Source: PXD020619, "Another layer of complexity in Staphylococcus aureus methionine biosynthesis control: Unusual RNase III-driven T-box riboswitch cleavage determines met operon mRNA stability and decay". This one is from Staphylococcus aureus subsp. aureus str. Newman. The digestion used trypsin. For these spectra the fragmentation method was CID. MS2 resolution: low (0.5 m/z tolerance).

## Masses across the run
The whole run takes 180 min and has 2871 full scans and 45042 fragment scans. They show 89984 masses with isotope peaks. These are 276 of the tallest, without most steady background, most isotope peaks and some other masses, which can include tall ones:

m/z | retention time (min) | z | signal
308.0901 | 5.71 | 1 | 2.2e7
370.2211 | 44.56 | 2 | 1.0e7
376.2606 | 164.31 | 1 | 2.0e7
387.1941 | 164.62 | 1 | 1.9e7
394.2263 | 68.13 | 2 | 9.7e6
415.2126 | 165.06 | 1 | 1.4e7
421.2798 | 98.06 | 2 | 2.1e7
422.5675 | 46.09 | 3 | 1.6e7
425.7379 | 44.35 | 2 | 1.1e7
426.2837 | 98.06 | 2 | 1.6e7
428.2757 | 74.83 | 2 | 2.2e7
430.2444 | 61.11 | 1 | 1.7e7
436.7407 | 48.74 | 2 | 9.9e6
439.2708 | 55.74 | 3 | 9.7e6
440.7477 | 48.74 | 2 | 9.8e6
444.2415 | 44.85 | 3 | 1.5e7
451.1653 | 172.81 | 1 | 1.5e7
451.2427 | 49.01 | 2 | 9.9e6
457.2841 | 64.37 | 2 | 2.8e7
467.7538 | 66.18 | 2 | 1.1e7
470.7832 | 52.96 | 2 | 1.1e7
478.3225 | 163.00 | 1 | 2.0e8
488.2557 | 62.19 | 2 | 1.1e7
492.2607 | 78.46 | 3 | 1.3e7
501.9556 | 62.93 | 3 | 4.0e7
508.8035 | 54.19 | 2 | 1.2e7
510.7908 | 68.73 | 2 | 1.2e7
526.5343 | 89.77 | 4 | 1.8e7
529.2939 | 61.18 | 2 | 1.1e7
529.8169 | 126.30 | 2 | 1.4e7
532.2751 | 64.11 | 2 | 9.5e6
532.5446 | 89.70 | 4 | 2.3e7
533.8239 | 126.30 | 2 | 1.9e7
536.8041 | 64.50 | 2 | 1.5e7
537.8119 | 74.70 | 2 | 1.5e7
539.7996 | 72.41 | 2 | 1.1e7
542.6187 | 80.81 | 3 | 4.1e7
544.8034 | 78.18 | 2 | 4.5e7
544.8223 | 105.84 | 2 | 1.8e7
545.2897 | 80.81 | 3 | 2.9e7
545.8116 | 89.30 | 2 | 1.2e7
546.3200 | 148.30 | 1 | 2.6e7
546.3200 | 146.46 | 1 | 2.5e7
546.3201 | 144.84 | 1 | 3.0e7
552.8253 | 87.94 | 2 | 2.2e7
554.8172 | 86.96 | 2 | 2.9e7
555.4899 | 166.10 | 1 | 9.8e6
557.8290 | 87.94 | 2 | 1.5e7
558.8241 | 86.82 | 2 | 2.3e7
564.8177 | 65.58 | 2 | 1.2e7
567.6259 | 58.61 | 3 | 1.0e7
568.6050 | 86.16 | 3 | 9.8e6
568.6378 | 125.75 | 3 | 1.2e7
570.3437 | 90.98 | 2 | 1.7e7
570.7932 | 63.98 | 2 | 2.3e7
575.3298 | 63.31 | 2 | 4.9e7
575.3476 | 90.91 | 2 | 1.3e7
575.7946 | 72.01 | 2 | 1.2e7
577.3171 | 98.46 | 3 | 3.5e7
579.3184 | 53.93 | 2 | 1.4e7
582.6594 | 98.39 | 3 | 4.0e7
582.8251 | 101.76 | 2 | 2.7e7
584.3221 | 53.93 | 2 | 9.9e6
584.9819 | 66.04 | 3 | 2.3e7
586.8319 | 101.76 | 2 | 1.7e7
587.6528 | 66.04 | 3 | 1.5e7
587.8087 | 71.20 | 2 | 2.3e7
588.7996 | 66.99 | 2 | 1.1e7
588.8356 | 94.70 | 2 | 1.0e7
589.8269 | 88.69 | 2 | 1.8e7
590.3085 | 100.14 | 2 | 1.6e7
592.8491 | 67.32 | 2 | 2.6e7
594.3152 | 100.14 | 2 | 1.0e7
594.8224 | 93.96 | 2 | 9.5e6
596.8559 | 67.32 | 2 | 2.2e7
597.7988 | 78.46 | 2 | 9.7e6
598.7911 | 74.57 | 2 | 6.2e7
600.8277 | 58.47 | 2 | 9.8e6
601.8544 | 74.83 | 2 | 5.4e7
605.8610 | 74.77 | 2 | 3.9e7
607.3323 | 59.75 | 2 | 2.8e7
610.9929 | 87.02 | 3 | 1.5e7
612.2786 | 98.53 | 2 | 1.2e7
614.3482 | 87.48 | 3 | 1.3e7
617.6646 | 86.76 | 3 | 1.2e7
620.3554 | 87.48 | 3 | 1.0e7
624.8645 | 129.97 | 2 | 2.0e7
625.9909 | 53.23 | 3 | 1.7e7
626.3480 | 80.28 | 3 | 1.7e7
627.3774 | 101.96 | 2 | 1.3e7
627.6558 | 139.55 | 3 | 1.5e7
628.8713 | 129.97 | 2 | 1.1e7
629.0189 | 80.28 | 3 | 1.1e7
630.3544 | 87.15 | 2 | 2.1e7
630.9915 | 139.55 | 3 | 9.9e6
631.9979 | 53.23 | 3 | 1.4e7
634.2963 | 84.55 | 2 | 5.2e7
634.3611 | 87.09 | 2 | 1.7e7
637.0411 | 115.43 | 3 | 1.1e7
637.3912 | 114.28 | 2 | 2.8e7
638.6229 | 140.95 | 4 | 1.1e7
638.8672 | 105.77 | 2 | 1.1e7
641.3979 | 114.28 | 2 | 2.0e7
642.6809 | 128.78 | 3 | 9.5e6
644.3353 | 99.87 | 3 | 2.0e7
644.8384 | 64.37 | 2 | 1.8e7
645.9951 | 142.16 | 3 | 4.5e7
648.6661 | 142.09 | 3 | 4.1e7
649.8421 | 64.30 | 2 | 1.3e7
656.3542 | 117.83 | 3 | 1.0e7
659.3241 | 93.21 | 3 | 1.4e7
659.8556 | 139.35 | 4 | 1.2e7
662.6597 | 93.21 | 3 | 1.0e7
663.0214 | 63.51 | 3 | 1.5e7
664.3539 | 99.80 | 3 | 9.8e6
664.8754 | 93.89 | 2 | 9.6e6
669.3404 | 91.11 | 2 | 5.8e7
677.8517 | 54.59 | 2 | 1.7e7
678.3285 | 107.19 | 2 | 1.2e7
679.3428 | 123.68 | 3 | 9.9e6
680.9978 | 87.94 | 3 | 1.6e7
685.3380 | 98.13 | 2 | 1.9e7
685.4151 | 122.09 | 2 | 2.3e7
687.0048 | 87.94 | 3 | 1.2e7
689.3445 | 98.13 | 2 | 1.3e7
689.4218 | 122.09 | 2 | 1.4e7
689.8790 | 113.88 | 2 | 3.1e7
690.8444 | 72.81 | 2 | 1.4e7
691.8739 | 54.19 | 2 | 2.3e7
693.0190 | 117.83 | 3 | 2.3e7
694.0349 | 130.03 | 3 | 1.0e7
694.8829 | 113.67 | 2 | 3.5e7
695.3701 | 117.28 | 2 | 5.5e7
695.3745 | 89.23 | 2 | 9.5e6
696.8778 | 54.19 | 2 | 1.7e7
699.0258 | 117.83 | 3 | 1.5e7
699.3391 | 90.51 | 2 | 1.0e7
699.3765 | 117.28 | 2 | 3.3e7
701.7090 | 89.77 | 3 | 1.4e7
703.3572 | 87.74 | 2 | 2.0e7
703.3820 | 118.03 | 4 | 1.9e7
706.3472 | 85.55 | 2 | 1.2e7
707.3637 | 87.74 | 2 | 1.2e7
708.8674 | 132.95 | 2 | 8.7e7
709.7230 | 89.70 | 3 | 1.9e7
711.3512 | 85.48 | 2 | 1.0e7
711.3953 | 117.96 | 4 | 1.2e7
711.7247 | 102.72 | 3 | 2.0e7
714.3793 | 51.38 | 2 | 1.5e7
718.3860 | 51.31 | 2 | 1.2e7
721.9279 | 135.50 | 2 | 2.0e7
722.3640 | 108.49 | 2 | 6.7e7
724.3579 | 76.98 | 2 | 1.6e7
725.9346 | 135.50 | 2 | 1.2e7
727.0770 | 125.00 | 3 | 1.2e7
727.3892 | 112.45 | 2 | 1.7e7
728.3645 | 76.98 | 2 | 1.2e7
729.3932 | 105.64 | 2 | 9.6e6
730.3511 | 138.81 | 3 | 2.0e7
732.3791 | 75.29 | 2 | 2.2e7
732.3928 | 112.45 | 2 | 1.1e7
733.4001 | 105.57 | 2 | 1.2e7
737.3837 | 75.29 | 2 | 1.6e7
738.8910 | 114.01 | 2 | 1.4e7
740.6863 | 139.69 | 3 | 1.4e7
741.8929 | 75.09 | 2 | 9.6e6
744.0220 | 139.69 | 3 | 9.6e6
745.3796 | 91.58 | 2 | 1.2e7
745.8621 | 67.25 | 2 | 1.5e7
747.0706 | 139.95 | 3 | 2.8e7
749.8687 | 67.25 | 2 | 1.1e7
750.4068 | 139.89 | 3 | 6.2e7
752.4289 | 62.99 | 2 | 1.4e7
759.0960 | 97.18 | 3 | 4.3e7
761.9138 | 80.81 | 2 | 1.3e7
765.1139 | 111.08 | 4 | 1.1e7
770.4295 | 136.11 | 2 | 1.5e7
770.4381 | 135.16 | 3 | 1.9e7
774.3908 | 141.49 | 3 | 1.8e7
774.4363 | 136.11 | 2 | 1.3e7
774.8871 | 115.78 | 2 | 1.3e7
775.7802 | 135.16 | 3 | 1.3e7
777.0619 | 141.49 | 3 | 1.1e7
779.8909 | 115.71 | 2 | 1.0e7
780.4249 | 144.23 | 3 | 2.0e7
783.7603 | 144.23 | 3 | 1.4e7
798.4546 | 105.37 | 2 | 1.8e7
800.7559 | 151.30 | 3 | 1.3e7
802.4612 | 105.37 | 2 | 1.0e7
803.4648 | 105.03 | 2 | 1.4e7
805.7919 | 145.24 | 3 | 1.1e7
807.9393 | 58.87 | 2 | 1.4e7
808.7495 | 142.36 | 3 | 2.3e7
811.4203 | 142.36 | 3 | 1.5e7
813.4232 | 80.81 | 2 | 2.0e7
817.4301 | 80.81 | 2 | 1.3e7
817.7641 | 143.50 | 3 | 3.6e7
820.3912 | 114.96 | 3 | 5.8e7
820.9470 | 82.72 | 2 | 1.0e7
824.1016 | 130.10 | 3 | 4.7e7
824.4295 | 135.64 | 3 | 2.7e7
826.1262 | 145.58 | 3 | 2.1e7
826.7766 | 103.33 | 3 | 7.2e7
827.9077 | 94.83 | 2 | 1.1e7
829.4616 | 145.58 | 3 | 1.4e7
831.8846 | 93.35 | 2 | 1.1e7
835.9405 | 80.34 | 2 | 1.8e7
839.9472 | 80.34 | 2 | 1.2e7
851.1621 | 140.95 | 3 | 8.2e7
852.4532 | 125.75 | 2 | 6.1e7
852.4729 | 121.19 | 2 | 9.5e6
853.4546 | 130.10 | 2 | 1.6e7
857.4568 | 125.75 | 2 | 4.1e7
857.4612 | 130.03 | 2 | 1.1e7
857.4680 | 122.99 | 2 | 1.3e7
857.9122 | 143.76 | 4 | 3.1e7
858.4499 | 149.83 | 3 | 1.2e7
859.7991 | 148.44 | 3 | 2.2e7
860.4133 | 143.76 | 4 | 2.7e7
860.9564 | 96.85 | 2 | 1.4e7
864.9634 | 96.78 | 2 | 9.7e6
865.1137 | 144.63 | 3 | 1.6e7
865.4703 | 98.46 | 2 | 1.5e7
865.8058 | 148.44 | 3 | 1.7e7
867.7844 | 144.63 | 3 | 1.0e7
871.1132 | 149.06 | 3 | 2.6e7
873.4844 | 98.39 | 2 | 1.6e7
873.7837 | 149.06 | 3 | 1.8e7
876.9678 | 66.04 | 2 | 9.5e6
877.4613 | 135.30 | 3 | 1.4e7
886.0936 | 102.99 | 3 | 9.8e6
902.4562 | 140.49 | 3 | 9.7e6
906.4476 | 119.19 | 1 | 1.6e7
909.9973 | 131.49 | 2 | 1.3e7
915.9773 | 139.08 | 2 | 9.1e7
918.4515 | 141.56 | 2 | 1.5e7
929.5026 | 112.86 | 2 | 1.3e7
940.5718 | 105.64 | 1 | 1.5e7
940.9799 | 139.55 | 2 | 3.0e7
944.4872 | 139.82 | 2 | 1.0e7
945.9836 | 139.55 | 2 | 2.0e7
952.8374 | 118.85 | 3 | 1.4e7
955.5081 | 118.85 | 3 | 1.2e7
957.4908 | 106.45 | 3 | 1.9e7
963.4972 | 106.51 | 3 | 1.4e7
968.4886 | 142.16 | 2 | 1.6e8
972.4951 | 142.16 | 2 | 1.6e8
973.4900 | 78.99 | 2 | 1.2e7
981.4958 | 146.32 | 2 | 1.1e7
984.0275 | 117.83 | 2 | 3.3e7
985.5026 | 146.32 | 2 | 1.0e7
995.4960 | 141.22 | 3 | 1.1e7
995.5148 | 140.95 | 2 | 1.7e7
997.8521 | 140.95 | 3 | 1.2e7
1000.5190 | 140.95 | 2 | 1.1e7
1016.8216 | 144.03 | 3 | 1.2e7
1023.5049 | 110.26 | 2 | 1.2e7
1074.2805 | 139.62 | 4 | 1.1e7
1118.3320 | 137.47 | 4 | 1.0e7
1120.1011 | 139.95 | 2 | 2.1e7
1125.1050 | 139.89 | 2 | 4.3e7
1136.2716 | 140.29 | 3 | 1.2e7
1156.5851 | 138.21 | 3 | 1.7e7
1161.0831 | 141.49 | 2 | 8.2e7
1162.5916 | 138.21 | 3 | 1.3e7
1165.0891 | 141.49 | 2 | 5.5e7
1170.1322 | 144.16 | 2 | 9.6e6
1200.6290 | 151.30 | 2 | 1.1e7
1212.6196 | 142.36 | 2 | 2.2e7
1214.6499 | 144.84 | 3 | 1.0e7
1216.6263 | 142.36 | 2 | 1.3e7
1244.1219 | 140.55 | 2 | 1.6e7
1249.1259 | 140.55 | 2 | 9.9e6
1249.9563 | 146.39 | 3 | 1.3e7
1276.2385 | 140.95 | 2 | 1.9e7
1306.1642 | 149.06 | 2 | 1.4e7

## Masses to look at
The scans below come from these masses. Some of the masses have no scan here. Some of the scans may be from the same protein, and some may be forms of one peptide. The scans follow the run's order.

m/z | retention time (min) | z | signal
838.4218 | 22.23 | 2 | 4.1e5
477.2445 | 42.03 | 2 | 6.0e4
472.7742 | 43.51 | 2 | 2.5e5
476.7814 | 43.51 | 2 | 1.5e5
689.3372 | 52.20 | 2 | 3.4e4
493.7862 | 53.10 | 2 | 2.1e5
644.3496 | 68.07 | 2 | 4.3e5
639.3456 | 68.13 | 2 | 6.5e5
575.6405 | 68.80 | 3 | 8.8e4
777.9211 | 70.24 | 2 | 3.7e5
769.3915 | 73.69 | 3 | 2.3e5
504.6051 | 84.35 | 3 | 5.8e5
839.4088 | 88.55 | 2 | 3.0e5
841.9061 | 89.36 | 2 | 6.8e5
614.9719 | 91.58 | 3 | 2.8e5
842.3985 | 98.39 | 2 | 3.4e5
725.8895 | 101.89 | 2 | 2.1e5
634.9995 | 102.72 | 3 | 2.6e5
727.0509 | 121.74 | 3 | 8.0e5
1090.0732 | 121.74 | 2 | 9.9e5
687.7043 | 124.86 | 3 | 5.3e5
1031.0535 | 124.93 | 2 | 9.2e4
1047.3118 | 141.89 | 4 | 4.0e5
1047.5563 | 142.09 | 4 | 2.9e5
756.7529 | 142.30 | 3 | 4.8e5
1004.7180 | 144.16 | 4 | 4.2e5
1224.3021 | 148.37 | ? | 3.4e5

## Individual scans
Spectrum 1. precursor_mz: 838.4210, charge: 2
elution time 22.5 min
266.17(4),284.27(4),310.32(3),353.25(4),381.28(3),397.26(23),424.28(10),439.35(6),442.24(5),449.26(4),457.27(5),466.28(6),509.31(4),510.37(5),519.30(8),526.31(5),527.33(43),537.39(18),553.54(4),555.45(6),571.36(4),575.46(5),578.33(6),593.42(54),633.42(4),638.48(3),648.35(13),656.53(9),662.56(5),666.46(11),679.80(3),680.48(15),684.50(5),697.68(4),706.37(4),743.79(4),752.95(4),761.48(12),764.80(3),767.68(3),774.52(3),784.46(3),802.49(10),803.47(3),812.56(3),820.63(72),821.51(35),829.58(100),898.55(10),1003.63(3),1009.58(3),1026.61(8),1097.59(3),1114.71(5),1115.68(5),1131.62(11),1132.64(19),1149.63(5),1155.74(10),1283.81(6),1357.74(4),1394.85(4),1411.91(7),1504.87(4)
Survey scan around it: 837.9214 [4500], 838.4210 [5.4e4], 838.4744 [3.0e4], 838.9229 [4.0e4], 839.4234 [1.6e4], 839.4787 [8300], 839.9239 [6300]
Identified fragments: no ion series assigned
Possible sequences: no peptide assigned

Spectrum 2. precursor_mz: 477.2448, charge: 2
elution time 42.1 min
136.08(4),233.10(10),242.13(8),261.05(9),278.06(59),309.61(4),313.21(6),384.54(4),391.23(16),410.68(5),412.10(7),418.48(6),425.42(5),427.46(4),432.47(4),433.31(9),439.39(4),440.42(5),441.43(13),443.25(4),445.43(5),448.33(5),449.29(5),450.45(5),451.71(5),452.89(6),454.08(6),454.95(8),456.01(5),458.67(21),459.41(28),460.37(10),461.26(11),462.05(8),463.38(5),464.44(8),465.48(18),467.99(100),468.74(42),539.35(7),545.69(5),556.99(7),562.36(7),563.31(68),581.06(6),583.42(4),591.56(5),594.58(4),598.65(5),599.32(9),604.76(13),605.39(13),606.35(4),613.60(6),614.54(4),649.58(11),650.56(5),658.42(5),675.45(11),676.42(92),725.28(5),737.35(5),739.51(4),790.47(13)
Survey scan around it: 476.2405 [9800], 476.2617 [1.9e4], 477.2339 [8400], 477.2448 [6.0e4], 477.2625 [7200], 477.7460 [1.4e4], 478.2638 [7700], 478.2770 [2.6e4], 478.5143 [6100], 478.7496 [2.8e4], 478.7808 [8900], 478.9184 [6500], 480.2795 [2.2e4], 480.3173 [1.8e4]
Identified fragments: 242.13 y2 +SK(+8.01); 313.21 y3 +A; 563.31 y5 +SY; 676.42 y6 +I; 790.47 y7 +N; 278.06 b2 +YN; 391.23 b3 +I; 658.42 y6-18; 261.05 b2-17; 461.26 b4-17; 467.99 precursor-18^2
Possible sequences:
- YNISYASK(+8.01) 99%
Source protein: Diaminopimelate decarboxylase (lysA, A0A0H3KCP4)

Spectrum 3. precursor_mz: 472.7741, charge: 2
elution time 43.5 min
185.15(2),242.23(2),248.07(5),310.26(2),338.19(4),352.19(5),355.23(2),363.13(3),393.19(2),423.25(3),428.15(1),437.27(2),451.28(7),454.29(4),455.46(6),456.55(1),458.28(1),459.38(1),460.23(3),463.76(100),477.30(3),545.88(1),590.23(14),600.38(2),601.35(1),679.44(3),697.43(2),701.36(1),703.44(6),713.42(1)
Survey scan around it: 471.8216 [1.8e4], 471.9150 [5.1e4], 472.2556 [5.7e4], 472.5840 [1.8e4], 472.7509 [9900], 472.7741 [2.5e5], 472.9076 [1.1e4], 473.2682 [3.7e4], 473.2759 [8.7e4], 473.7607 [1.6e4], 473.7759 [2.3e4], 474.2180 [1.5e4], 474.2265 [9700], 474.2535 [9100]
Identified fragments: 248.07 y2 +TK; 363.13 y3 +D; 477.30 y4 +N; 590.23 y5 +I; 703.44 y6 +I; 352.19 y6^2; 242.23 b2 +QL; 697.43 b6; 460.23 y4-17; 338.19 b3-17; 451.28 b4-17; 679.44 b6-18; 463.76 precursor-18^2
Possible sequences:
- QLIINDTK 99%
Source protein: Diaminopimelate decarboxylase (lysA, A0A0H3KCP4)

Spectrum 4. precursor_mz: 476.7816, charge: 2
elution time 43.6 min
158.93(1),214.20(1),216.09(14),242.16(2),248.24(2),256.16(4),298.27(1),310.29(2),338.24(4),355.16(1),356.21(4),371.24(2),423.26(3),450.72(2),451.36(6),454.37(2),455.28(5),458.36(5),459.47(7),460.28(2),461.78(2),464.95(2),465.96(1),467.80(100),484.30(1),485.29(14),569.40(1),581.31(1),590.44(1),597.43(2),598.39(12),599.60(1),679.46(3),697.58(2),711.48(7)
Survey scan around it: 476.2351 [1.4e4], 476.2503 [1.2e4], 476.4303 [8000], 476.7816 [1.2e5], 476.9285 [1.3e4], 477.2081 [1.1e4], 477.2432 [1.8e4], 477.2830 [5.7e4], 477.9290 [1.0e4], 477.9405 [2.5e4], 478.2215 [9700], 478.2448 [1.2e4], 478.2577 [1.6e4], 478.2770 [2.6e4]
Relative to scan 3, the neutral mass is about 8.02 Da heavier. Shared peaks include scan 3's b2 and b6. Moved by the same mass: that scan's y2 to 256.16, y3 to 371.24, y4 to 485.29, y5 to 598.39, y6 to 711.48.
Identified fragments: 256.16 y2 +TK(+8.01); 371.24 y3 +D; 485.29 y4 +N; 598.39 y5 +I; 711.48 y6 +I; 356.21 y6^2; 242.16 b2 +QL; 697.58 b6; 338.24 b3-17; 451.36 b4-17; 679.46 b6-18; 467.80 precursor-18^2
Possible sequences:
- QLIINDTK(+8.01) 99%
Source protein: Diaminopimelate decarboxylase (lysA, A0A0H3KCP4)

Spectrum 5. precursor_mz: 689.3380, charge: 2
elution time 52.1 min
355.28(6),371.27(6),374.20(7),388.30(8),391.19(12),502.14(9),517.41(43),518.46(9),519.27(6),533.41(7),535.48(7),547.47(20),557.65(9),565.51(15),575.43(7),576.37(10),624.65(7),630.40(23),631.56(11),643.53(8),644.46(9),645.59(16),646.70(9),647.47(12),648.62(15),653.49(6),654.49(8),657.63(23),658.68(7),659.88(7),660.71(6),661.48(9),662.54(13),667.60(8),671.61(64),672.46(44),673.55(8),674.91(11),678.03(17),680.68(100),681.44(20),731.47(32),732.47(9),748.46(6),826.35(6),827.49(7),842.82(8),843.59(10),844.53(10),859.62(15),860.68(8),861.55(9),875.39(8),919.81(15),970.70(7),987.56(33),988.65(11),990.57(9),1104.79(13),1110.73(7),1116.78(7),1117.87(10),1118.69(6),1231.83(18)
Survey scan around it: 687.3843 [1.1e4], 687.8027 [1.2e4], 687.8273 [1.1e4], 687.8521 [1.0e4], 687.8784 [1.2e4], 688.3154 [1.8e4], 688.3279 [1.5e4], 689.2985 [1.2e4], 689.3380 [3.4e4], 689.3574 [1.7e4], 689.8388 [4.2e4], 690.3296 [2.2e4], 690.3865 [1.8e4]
Identified fragments: 388.30 y3 +QIK; 517.41 y4 +E; 630.40 y5 +I; 731.47 y6 +T; 859.62 y7 +Q; 987.56 y8 +Q; 1116.78 y9 +E; 391.19 b3 +M(+15.99)NE; 647.47 b5 +QQ; 748.46 b6 +T; 861.55 b7 +I; 990.57 b8 +E; 1231.83 b10 +QI; 371.27 y3-17; 970.70 y8-17; 374.20 b3-17; 502.14 b4-17; 843.59 b7-18; 680.68 precursor-18^2; 518.46 y4 isotope; 631.56 y5 isotope; 732.47 y6 isotope; 860.68 y7 isotope; 988.65 y8 isotope
Possible sequences:
- M(+15.99)NEQQTIEQIK 99%
Source protein: Uncharacterized protein (NWMN_1768, A0A0H3KDM7)

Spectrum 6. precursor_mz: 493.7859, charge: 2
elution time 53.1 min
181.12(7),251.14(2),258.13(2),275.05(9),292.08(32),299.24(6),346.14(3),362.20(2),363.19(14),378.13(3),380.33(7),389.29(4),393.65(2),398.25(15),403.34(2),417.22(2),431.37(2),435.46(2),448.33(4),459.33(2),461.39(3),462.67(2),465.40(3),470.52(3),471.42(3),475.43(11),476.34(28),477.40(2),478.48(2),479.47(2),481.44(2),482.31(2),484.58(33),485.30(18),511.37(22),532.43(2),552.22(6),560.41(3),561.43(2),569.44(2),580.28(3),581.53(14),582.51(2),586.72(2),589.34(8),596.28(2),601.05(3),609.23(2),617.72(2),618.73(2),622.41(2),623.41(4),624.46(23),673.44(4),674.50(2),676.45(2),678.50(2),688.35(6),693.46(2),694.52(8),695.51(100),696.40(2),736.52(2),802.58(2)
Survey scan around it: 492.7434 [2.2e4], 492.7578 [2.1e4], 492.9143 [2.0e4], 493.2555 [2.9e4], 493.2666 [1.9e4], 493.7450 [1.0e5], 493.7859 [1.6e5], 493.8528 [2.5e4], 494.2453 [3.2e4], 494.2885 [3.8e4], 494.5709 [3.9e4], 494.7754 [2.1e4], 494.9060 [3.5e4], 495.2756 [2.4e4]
Identified fragments: 299.24 y2 +NR(+10.01); 398.25 y3 +V; 511.37 y4 +L; 624.46 y5 +L; 695.51 y6 +A; 292.08 b2 +YQ; 363.19 b3 +A; 476.34 b4 +L; 589.34 b5 +L; 688.35 b6 +V; 802.58 b7 +N; 380.33 y3-18; 275.05 b2-17; 346.14 b3-17; 448.33 a4; 484.58 precursor-18^2; 477.40 b4 isotope; 696.40 y6 isotope
Possible sequences:
- YQALLVNR(+10.01) 99%
Source protein: Diaminopimelate decarboxylase (lysA, A0A0H3KCP4)

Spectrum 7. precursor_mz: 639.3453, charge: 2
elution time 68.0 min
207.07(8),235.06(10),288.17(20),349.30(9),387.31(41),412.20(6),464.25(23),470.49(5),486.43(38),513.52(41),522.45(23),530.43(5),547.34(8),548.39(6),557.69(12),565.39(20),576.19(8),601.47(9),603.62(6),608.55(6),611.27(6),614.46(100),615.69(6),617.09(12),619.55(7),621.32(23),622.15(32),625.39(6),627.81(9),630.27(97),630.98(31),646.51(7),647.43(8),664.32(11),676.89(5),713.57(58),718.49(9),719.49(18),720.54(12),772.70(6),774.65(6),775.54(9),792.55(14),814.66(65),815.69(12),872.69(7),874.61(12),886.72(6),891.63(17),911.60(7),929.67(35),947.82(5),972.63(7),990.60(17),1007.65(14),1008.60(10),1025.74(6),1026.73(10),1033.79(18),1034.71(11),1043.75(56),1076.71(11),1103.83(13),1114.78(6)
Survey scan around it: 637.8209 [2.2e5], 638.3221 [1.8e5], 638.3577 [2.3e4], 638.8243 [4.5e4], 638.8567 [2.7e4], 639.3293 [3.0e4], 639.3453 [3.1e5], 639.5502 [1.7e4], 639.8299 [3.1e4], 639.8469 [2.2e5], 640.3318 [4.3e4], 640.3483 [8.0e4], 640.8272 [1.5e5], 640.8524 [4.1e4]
Identified fragments: 288.17 y2 +LR; 387.31 y3 +V; 486.43 y4 +V; 614.46 y5 +Q; 713.57 y6 +V; 814.66 y7 +T; 929.67 y8 +D; 1043.75 y9 +N; 522.45 y9^2; 1114.78 y10 +A; 235.06 b2 +YA; 349.30 b3 +N; 464.25 b4 +D; 565.39 b5 +T; 664.32 b6 +V; 792.55 b7 +Q; 891.63 b8 +V; 990.60 b9 +V; 1103.83 b10 +L; 911.60 y8-18; 1025.74 y9-18; 1026.73 y9-17; 547.34 b5-18; 646.51 b6-18; 647.43 b6-17; 774.65 b7-18; 775.54 b7-17; 874.61 b8-17; 972.63 b9-18; 207.07 a2; 630.27 precursor-18^2; 815.69 y7 isotope
Possible sequences:
- YANDTVQVVLR 70%
- YANDTVQVVIR 30%
Source protein: Diaminopimelate decarboxylase (lysA, A0A0H3KCP4)

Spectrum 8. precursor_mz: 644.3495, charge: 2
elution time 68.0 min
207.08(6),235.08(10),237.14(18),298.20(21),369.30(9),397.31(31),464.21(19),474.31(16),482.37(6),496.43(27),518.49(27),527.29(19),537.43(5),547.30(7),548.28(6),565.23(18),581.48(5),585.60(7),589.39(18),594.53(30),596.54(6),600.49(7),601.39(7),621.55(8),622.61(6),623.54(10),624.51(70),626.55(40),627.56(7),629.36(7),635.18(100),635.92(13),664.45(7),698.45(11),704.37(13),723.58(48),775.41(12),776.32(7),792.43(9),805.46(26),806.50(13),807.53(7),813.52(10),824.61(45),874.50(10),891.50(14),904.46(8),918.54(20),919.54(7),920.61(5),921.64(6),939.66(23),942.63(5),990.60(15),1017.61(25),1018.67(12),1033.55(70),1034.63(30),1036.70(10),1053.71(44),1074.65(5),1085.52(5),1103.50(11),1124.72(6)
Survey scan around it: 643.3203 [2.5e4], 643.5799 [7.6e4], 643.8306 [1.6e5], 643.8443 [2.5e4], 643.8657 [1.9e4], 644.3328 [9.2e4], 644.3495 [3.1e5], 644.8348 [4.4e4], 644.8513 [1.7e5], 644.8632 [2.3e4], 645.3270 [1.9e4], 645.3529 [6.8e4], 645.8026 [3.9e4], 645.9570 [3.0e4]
Identified fragments: 298.20 y2 +LR(+10.01); 397.31 y3 +V; 496.43 y4 +V; 624.51 y5 +Q; 723.58 y6 +V; 824.61 y7 +T; 939.66 y8 +D; 1053.71 y9 +N; 527.29 y9^2; 1124.72 y10 +A; 235.08 b2 +YA; 464.21 b4 +ND; 565.23 b5 +T; 664.45 b6 +V; 792.43 b7 +Q; 891.50 b8 +V; 990.60 b9 +V; 1103.50 b10 +L; 921.64 y8-18; 1036.70 y9-17; 518.49 y9-18^2; 547.30 b5-18; 775.41 b7-17; 874.50 b8-17; 207.08 a2; 635.18 precursor-18^2; 776.32 b7-17 isotope
Possible sequences:
- YANDTVQVVLR(+10.01) 70%
- YANDTVQVVIR(+10.01) 30%
Source protein: Diaminopimelate decarboxylase (lysA, A0A0H3KCP4)

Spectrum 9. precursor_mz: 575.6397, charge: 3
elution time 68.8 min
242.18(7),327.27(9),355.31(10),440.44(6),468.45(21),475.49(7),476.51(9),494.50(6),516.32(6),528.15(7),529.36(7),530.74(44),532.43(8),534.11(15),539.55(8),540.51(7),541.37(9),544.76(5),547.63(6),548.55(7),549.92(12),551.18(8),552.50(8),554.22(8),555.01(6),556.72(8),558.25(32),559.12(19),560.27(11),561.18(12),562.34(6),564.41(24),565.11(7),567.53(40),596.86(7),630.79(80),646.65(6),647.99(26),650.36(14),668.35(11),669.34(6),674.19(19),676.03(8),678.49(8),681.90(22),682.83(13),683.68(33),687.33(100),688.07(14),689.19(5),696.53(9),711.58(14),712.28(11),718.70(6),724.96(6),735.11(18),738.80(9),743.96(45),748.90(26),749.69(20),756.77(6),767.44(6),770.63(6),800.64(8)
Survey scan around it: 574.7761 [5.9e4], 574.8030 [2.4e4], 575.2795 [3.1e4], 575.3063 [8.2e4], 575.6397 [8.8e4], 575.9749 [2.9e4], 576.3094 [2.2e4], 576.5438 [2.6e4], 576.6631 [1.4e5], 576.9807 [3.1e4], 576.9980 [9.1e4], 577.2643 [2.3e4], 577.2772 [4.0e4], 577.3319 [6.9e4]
Identified fragments: no ion series assigned
Possible sequences: no reliable match

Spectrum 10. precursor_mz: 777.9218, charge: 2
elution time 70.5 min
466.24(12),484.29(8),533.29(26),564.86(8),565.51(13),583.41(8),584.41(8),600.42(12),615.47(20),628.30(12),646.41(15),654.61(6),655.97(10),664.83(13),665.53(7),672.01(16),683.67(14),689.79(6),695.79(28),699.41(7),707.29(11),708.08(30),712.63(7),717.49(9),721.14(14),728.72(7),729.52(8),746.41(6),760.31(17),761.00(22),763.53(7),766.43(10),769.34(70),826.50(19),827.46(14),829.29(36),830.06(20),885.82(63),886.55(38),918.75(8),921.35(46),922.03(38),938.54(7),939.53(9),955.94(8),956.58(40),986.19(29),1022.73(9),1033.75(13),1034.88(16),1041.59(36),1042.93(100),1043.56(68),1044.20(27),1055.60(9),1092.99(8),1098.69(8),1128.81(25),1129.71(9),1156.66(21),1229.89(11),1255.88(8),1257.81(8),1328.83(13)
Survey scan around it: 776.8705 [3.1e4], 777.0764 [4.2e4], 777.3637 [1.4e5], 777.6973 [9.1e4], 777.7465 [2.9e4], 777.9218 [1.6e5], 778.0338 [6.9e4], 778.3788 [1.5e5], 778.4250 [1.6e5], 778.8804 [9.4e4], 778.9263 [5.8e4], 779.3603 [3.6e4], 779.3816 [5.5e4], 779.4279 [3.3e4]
Identified fragments: 533.29 y5; 646.41 y6 +I; 717.49 y7 +A; 1041.59 y10 +PNL; 564.86 y11^2 +S; 1257.81 y12 +E; 1328.83 y13 +A; 664.83 y13^2; 1022.73 b10; 699.41 y7-18; 583.41 a6; 769.34 precursor-18^2
Possible sequences:
- ILAESPNLAISSSSR(+10.01) 99%
Source protein: Hydrolase, haloacid dehalogenase-like protein (NWMN_0521, A0A0H3KEM4)

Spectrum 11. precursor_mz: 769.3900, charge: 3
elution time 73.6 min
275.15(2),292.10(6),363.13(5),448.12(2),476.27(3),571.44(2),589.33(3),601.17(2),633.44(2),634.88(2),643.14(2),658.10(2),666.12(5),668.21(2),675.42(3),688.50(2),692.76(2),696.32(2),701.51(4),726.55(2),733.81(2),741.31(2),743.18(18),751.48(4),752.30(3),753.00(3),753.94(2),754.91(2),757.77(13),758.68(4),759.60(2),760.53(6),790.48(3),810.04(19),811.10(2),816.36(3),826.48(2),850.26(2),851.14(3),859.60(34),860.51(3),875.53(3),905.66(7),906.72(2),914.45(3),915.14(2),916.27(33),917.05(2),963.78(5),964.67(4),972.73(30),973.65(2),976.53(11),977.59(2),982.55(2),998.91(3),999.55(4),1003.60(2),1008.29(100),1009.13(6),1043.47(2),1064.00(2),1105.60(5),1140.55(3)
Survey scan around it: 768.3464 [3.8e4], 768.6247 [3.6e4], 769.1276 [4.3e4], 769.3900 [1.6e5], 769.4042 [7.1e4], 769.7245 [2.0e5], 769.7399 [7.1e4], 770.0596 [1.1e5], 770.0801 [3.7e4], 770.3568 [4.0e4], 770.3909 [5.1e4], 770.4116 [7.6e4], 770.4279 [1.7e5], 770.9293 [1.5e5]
Compared with scan 6, this peptide measures about 1319.59 Da heavier. Recurring here: scan 6's b2, b3, b4, b5 and b6.
Identified fragments: 675.42 y7; 790.48 y8 +D; 976.53 y10 +AD; 1105.60 y11 +E; 753.00 y14^2 +RNE; 810.04 y15^2 +N; 859.60 y16^2 +V; 916.27 y17^2 +L; 972.73 y18^2 +L; 1008.29 y19^2 +A; 292.10 b2 +YQ; 363.13 b3 +A; 476.27 b4 +L; 589.33 b5 +L; 688.50 b6 +V; 701.51 b12^2; 816.36 b14^2 +DD; 977.59 y10 isotope
Possible sequences:
- YQALLVNRNEEADDSVTIAGK 99%
Source protein: Diaminopimelate decarboxylase (lysA, A0A0H3KCP4)

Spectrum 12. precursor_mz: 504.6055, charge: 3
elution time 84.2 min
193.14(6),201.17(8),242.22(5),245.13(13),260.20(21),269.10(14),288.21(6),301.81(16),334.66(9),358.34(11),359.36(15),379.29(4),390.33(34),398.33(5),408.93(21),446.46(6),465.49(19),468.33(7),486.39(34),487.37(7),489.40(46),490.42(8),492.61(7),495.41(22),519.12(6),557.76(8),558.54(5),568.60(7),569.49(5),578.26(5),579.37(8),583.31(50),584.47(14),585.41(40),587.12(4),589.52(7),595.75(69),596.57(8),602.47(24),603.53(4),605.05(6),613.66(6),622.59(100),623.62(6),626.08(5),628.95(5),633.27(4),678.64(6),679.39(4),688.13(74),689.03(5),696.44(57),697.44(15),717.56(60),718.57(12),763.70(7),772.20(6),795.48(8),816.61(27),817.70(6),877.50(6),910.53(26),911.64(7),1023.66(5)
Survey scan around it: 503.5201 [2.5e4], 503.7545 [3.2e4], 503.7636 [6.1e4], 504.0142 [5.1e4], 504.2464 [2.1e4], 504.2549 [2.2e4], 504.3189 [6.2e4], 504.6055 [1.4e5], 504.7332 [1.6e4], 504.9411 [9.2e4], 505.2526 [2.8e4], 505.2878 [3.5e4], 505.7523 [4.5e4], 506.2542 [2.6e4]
Identified fragments: 390.33 y3 +SKR; 489.40 y4 +V; 602.47 y5 +L; 301.81 y5^2; 717.56 y6 +D; 359.36 y6^2; 816.61 y7 +V; 408.93 y7^2; 465.49 y8^2 +I; 587.12 y10^2 +QD; 622.59 y11^2 +A; 688.13 y12^2 +M; 269.10 b2 +HM; 468.33 b4 +AQ; 583.31 b5 +D; 696.44 b6 +I; 795.48 b7 +V; 398.33 b7^2; 910.53 b8 +D; 1023.66 b9 +L; 585.41 y5-17; 490.42 y4 isotope; 603.53 y5 isotope; 697.44 b6 isotope; 718.57 y6 isotope; 817.70 y7 isotope
Possible sequences:
- HMAQDIVDLVSKR 99%
Source protein: Aerobic glycerol-3-phosphate dehydrogenase (glpD, Q99UH2)

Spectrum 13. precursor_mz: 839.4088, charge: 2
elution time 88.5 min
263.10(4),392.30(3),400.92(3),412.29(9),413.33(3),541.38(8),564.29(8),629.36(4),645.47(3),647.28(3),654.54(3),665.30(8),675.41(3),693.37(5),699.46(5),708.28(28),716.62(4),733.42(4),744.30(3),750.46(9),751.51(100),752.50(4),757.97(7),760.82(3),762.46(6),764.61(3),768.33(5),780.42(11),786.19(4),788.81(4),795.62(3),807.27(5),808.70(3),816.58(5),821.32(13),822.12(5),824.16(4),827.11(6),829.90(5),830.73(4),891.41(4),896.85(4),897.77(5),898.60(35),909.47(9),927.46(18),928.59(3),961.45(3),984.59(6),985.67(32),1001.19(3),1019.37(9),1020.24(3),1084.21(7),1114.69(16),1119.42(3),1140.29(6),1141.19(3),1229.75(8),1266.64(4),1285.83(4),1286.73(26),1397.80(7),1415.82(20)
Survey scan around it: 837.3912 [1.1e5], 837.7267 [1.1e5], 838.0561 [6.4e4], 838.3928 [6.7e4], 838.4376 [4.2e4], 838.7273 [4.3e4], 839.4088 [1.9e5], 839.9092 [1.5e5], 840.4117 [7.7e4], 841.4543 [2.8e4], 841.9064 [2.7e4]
Identified fragments: 412.29 y4; 541.38 y5 +E; 654.54 y6 +I; 751.51 y7 +P; 898.60 y8 +F; 985.67 y9 +S; 1114.69 y10 +E; 1229.75 y11 +D; 1286.73 y12 +G; 1415.82 y13 +E; 708.28 y13^2; 757.97 y14^2 +V; 263.10 b2 +YV; 392.30 b3 +E; 564.29 b5 +GD; 693.37 b6 +E; 780.42 b7 +S; 927.46 b8 +F; 1266.64 b11 +PIE; 733.42 y7-18; 1397.80 y13-18; 675.41 b6-18; 762.46 b7-18; 909.47 b8-18; 665.30 a6; 413.33 y4 isotope; 752.50 y7 isotope; 928.59 b8 isotope
Possible sequences:
- YVEGDESFPIESGIK(+8.01) 99%
Source protein: Diaminopimelate decarboxylase (lysA, A0A0H3KCP4)

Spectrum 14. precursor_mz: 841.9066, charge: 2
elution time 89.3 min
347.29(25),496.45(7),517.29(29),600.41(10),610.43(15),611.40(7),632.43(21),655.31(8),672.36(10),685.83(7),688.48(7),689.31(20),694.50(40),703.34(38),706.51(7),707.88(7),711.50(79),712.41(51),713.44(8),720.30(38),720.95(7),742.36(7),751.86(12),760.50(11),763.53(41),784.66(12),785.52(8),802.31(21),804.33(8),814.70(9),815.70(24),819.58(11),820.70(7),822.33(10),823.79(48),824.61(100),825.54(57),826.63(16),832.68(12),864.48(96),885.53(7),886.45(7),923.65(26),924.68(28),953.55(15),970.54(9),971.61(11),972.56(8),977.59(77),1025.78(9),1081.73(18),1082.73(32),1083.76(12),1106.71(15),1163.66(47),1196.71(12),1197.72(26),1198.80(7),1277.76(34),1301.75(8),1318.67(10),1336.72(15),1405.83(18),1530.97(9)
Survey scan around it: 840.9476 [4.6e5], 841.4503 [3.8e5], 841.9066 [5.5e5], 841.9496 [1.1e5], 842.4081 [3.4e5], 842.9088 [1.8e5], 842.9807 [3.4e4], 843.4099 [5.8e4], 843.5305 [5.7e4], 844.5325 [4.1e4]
Identified fragments: 347.29 y3 +SLK; 517.29 y5 +GI; 632.43 y6 +D; 763.53 y7 +M; 864.48 y8 +T; 977.59 y9 +L; 1106.71 y10 +E; 1163.66 y11 +G; 1277.76 y12 +N; 1405.83 y13 +Q; 703.34 y13^2; 760.50 y14^2 +N; 706.51 b6; 1336.72 b12; 688.48 b6-18; 689.31 b6-17; 802.31 b7-17; 1318.67 b12-18
Possible sequences:
- YNQNGELTMDGISLK 99%
Source protein: Diaminopimelate decarboxylase (lysA, A0A0H3KCP4)

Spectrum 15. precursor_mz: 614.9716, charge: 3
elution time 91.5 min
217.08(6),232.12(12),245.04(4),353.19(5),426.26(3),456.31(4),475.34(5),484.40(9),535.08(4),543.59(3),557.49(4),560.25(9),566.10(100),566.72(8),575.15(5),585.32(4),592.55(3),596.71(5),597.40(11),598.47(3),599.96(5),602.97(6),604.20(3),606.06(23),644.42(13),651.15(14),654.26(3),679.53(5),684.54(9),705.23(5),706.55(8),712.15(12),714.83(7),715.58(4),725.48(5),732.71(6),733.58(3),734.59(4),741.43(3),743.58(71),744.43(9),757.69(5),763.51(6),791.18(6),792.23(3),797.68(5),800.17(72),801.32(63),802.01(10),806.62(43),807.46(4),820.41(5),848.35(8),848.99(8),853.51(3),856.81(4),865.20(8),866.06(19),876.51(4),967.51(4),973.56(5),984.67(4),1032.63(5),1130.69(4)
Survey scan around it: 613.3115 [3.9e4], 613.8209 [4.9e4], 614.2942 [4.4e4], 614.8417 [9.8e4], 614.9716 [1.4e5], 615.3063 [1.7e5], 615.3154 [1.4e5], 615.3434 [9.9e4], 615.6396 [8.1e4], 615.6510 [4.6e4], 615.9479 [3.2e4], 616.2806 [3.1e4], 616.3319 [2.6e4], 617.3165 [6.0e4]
Identified fragments: 232.12 y2 +GR; 705.23 y6; 820.41 y7 +D; 967.51 y8 +F; 484.40 y8^2; 1130.69 y9 +Y; 651.15 y11^2 +AV; 714.83 y12^2 +Q; 743.58 y13^2 +G; 800.17 y14^2 +L; 245.04 b2 +FP; 876.51 b8; 684.54 b12^2; 806.62 b14^2 +KD; 597.40 b6-17; 217.08 a2; 566.10 y9^2 or y15^3; 598.47 b6-17 isotope
Possible sequences:
- FPLGQAVYFDTEKDGR 99%
Source protein: Aerobic glycerol-3-phosphate dehydrogenase (glpD, Q99UH2)

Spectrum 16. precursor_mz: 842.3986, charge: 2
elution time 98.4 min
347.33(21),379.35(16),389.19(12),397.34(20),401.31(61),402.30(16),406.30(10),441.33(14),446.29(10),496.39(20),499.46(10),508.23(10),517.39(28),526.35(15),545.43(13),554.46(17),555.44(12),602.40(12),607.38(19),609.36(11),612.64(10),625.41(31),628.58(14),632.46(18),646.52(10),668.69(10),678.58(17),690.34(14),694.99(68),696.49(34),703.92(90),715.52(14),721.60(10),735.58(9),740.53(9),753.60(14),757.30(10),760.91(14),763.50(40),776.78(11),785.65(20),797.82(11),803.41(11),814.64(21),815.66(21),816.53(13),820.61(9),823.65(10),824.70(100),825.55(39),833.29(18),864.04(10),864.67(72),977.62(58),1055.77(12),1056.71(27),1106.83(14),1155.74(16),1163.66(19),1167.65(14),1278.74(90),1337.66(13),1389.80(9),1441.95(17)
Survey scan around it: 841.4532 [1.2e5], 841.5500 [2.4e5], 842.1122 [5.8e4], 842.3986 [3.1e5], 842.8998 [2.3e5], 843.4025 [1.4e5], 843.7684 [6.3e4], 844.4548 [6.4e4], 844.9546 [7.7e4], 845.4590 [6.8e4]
Relative to scan 14, the neutral mass is about 0.98 Da heavier. The peaks in common include that scan's y3, y5, y6, y7, y8, y9, y11 and y14^2.
Identified fragments: 347.33 y3 +SLK; 517.39 y5 +GI; 632.46 y6 +D; 763.50 y7 +M; 864.67 y8 +T; 977.62 y9 +L; 1163.66 y11 +GE; 1278.74 y12 +N(+0.98); 703.92 y13^2 +Q; 760.91 y14^2 +N; 406.30 b3 +YNQ; 1167.65 b10; 1337.66 b12 +GI; 499.46 y5-18; 694.99 y13-18^2; 389.19 b3-17; 690.34 b6-17; 803.41 b7-17
Possible sequences:
- YNQN(+0.98)GELTMDGISLK 99%
Source protein: Diaminopimelate decarboxylase (lysA, A0A0H3KCP4)

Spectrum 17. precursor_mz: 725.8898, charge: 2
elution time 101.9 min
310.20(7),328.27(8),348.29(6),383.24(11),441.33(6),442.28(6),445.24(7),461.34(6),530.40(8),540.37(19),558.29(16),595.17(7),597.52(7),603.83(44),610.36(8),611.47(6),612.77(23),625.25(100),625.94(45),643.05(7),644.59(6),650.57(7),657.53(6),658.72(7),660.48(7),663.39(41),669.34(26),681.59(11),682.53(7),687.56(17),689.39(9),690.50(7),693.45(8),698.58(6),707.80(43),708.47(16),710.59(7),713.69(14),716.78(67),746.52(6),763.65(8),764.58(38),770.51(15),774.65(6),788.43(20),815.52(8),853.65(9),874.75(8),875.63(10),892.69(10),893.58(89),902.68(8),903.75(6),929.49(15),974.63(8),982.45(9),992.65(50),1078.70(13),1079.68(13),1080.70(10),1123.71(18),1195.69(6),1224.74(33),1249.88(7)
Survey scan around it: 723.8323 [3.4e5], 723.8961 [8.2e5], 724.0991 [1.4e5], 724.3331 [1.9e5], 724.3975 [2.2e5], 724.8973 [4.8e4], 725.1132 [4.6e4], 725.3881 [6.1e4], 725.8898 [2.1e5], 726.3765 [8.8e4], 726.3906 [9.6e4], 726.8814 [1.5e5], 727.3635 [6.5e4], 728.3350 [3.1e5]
Identified fragments: 663.39 y5; 764.58 y6 +T; 893.58 y7 +E; 992.65 y8 +V; 1123.71 y9 +M; 1224.74 y10 +T; 328.27 b3 +LLT; 558.29 b5 +MV; 687.56 b6 +E; 788.43 b7 +T; 1195.69 b10 +PYF; 746.52 y6-18; 875.63 y7-18; 974.63 y8-18; 310.20 b3-18; 441.33 b4-18; 540.37 b5-18; 770.51 b7-18; 530.40 a5; 669.34 b6-18 or y11^2; 716.78 precursor-18^2
Possible sequences:
- LLTMVETPYFTK(+8.01) 99%
Source protein: Peptidase M16 family protein (NWMN_1188, A0A0H3K8A8)

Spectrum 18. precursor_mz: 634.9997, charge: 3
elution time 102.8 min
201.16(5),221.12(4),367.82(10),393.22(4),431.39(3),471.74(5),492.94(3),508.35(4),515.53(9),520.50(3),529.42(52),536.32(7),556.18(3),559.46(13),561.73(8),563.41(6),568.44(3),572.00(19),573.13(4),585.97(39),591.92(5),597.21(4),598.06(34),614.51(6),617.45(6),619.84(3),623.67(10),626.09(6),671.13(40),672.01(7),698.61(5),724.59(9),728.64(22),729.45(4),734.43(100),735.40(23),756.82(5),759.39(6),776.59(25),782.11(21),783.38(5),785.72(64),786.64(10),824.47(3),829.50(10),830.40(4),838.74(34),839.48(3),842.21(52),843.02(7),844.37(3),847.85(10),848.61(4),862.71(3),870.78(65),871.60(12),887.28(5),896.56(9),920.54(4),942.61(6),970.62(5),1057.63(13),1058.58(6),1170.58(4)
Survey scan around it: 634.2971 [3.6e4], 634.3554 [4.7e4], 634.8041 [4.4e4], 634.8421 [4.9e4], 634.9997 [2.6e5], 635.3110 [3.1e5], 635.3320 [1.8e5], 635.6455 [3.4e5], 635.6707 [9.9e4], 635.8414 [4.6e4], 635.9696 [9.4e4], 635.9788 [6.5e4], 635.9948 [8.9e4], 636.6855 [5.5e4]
Identified fragments: 431.39 y3 +YLK(+8.01); 568.44 y4 +H; 844.37 y6 +YL; 671.13 y11^2; 728.64 y12^2 +D; 785.72 y13^2 +N; 842.21 y14^2 +L; 870.78 y15^2 +G; 221.12 b2 +YG; 563.41 b5 +LND; 759.39 b7 +PV; 776.59 y13-18^2
Possible sequences:
- YGLNDPVATQYLHYLK(+8.01) 99%
Source protein: Oligopeptide transport system permease protein (NWMN_0856, A0A0H3KFE0)

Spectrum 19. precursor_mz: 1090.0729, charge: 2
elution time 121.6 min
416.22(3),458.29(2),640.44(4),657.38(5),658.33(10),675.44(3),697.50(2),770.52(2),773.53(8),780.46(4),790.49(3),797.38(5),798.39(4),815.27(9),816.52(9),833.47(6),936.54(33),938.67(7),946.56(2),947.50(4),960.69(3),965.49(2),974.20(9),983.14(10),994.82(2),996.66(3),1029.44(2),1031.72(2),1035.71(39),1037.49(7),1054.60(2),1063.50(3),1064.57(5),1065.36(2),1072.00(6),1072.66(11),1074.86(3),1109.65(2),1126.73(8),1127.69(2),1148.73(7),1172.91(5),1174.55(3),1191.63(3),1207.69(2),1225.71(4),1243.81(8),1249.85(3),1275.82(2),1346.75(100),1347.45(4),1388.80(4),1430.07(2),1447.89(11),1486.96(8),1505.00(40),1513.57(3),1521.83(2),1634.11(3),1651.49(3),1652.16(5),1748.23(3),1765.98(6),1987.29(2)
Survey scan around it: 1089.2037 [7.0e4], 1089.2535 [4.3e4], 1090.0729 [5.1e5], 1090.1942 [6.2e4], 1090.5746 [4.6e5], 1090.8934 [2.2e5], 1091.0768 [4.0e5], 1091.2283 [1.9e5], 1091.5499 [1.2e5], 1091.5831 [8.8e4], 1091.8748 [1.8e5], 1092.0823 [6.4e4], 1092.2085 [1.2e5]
Identified fragments: 416.22 y3 +QIR; 773.53 y6 +DEL; 936.54 y7 +Y; 1035.71 y8 +V; 1148.73 y9 +I; 1249.85 y10 +T; 1346.75 y11 +P; 1447.89 y12 +T; 1505.00 y13 +G; 1765.98 y15 +NF; 947.50 y16^2 +Q; 983.14 y17^2 +A; 675.44 b6; 833.47 b8 +GT; 1031.72 b10 +PT; 1243.81 b12 +IV; 1521.83 b14 +YD; 640.44 y5-18; 1486.96 y13-18; 974.20 y17-18^2; 657.38 b6-18; 658.33 b6-17; 1126.73 b11-18; 1225.71 b12-18; 1388.80 b13-18
Possible sequences:
- TIAQNFGTPTIVYDELQIR 99%
Source protein: Diaminopimelate decarboxylase (lysA, A0A0H3KCP4)

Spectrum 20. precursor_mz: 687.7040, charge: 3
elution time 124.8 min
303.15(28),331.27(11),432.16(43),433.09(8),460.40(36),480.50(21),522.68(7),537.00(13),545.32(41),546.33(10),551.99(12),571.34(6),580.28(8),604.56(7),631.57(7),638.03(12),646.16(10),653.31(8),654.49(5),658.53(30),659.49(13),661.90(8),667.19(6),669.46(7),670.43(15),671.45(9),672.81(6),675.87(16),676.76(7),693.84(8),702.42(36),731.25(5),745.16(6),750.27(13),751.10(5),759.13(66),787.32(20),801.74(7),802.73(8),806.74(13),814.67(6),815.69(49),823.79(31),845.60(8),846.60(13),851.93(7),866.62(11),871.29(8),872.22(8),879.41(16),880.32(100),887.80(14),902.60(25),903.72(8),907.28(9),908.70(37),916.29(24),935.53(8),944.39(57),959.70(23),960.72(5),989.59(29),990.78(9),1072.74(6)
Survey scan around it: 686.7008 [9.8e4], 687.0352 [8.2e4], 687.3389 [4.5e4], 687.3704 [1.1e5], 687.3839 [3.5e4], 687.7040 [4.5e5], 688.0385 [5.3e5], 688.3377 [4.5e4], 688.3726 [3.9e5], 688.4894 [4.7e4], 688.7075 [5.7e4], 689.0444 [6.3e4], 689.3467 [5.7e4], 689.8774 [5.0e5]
Identified fragments: 303.15 y3 +GAR; 432.16 y4 +E; 545.32 y5 +L; 658.53 y6 +L; 787.32 y7 +E; 902.60 y8 +D; 989.59 y9 +S; 551.99 y10^2 +I; 846.60 b8; 959.70 b9 +L; 480.50 b9^2; 1072.74 b10 +I; 537.00 b10^2; 580.28 b11^2 +S; 638.03 b12^2 +D; 702.42 b13^2 +E; 759.13 b14^2 +L; 815.69 b15^2 +L; 880.32 b16^2 +E; 908.70 b17^2 +G; 944.39 b18^2 +A; 806.74 b15-18^2; 871.29 b16-18^2; 433.09 y4 isotope; 546.33 y5 isotope; 659.49 y6 isotope; 903.72 y8 isotope; 960.72 b9 isotope; 990.78 y9 isotope
Possible sequences:
- LNHPEALALISDELLEGAR 99%
Source protein: Urease subunit gamma (ureA, A6QJC8)

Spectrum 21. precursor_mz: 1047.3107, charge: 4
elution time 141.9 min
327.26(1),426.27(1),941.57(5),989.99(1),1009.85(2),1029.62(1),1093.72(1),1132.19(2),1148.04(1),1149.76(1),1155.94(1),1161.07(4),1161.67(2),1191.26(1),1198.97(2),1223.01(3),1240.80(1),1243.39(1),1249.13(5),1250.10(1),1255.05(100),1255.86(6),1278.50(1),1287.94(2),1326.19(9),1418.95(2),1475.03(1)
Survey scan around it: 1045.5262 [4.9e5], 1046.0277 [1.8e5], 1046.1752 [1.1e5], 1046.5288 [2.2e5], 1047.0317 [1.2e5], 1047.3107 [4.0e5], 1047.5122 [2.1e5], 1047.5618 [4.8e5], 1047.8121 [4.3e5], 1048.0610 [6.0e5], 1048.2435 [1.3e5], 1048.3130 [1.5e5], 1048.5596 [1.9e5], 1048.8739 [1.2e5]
Identified fragments: 1255.05 y23^2; 1161.07 y32^3; 327.26 b3 +LVN
Possible sequences:
- LVNVPALSDVETINNVLTTLNADVTYKKDENAVVVDATK 60%
Source protein: UDP-N-acetylglucosamine 1-carboxyvinyltransferase 1 (murA1, Q931H5), if the peptide is right

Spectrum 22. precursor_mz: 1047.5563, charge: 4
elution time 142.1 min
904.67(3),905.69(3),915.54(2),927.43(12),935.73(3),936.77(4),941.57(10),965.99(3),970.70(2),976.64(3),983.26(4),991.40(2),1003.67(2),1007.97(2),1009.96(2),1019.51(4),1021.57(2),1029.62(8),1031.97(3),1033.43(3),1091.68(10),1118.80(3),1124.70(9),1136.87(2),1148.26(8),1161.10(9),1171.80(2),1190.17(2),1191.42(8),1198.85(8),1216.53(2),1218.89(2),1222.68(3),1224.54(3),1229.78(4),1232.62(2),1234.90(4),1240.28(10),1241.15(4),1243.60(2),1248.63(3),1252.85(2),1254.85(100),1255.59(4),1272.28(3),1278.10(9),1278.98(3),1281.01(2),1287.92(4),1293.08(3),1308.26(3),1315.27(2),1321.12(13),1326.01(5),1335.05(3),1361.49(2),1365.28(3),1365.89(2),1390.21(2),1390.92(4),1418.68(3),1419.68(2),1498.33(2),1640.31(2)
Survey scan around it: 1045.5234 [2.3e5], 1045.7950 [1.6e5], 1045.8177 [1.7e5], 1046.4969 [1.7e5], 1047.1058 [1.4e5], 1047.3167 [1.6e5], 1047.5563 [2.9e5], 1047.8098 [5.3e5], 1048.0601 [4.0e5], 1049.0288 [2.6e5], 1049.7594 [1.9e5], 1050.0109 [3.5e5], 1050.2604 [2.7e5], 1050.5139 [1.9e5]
Identified fragments: 1148.26 y21^2; 1418.68 y26^2; 1161.10 y32^3; 1091.68 b30^3
Possible sequences:
- LVNVPALSDVETINNVLTTLN(+0.98)ADVTYKKDENAVVVDATK 15%
- LVNVPALSDVETINNVLTTLNADVTYKKDEN(+0.98)AVVVDATK 15%
- LVNVPALSDVETIN(+0.98)NVLTTLNADVTYKKDENAVVVDATK 5%
- LVNVPALSDVETINN(+0.98)VLTTLNADVTYKKDENAVVVDATK 5%
Source protein: UDP-N-acetylglucosamine 1-carboxyvinyltransferase 1 (murA1, Q931H5), if the peptide is right

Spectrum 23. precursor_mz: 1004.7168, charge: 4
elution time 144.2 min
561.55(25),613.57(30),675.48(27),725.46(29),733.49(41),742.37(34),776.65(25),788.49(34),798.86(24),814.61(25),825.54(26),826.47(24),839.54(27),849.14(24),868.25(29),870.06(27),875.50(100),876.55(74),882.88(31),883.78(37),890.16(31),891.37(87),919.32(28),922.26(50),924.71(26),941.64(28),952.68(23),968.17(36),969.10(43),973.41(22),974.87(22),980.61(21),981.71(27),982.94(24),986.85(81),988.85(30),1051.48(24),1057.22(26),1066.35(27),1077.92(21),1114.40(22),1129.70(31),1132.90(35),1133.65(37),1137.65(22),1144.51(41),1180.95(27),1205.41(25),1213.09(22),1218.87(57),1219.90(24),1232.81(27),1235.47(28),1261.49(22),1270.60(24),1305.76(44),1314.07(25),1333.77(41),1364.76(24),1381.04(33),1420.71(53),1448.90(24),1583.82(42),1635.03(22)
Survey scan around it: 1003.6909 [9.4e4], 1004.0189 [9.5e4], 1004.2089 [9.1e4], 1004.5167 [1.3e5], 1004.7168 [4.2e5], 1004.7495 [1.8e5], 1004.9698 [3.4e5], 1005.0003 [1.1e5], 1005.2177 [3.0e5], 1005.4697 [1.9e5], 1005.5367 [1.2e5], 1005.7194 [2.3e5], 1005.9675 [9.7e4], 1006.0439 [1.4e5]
Identified fragments: no ion series assigned
Possible sequences: unidentified

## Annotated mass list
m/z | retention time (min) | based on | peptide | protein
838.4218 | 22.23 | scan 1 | not assigned | -
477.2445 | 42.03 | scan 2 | YNISYASK(+8.01) | lysA
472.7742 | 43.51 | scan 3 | QLIINDTK | lysA
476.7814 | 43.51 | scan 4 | QLIINDTK(+8.01) | lysA
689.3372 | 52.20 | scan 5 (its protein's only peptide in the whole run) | M(+15.99)NEQQTIEQIK | Uncharacterized protein (A0A0H3KDM7) (rests on one peptide)
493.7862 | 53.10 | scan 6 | YQALLVNR(+10.01) | lysA
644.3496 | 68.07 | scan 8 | YANDTVQVVLR(+10.01) (I or L uncertain) | lysA
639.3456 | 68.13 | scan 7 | YANDTVQVVLR (I or L uncertain) | lysA
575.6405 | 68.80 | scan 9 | not assigned | -
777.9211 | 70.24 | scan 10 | ILAESPNLAISSSSR(+10.01) | Hydrolase, haloacid dehalogenase-like protein (A0A0H3KEM4)
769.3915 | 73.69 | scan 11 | YQALLVNRNEEADDSVTIAGK | lysA
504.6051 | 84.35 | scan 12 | HMAQDIVDLVSKR | glpD
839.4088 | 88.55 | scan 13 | YVEGDESFPIESGIK(+8.01) | lysA
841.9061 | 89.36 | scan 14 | YNQNGELTMDGISLK | lysA
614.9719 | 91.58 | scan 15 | FPLGQAVYFDTEKDGR | glpD
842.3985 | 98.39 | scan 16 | YNQN(+0.98)GELTMDGISLK | lysA
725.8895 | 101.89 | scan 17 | LLTMVETPYFTK(+8.01) | Peptidase M16 family protein (A0A0H3K8A8)
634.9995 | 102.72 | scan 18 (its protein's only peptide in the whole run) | YGLNDPVATQYLHYLK(+8.01) | Oligopeptide transport system permease protein (A0A0H3KFE0) (rests on one peptide)
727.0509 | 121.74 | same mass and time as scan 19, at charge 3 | TIAQNFGTPTIVYDELQIR | lysA
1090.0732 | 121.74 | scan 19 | TIAQNFGTPTIVYDELQIR | lysA
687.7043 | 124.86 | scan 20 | LNHPEALALISDELLEGAR | ureA
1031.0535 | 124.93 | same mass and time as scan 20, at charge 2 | LNHPEALALISDELLEGAR | ureA
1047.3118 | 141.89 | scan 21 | LVNVPALSDVETINNVLTTLNADVTYKKDENAVVVDATK (uncertain) | murA1, if the peptide is right
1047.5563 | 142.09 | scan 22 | LVNVPALSDVETINNVLTTLN(+0.98)ADVTYKKDENAVVVDATK (only a guess) | murA1, if the peptide is right
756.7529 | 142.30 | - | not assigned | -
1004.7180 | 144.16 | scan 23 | not assigned | -
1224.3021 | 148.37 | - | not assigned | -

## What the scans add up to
- Scans 2, 3, 4, 6, 7, 8, 11, 13, 14, 16 and 19: 8 peptides of Diaminopimelate decarboxylase (lysA, A0A0H3KCP4). These scans cover residues 5-38, 55-62, 138-148, 242-256, 327-347 and 414-421 of its 421 residues.
- Scans 12 and 15: 2 peptides of Aerobic glycerol-3-phosphate dehydrogenase (glpD, Q99UH2). These scans cover residues 264-279 and 381-393 of its 557 residues.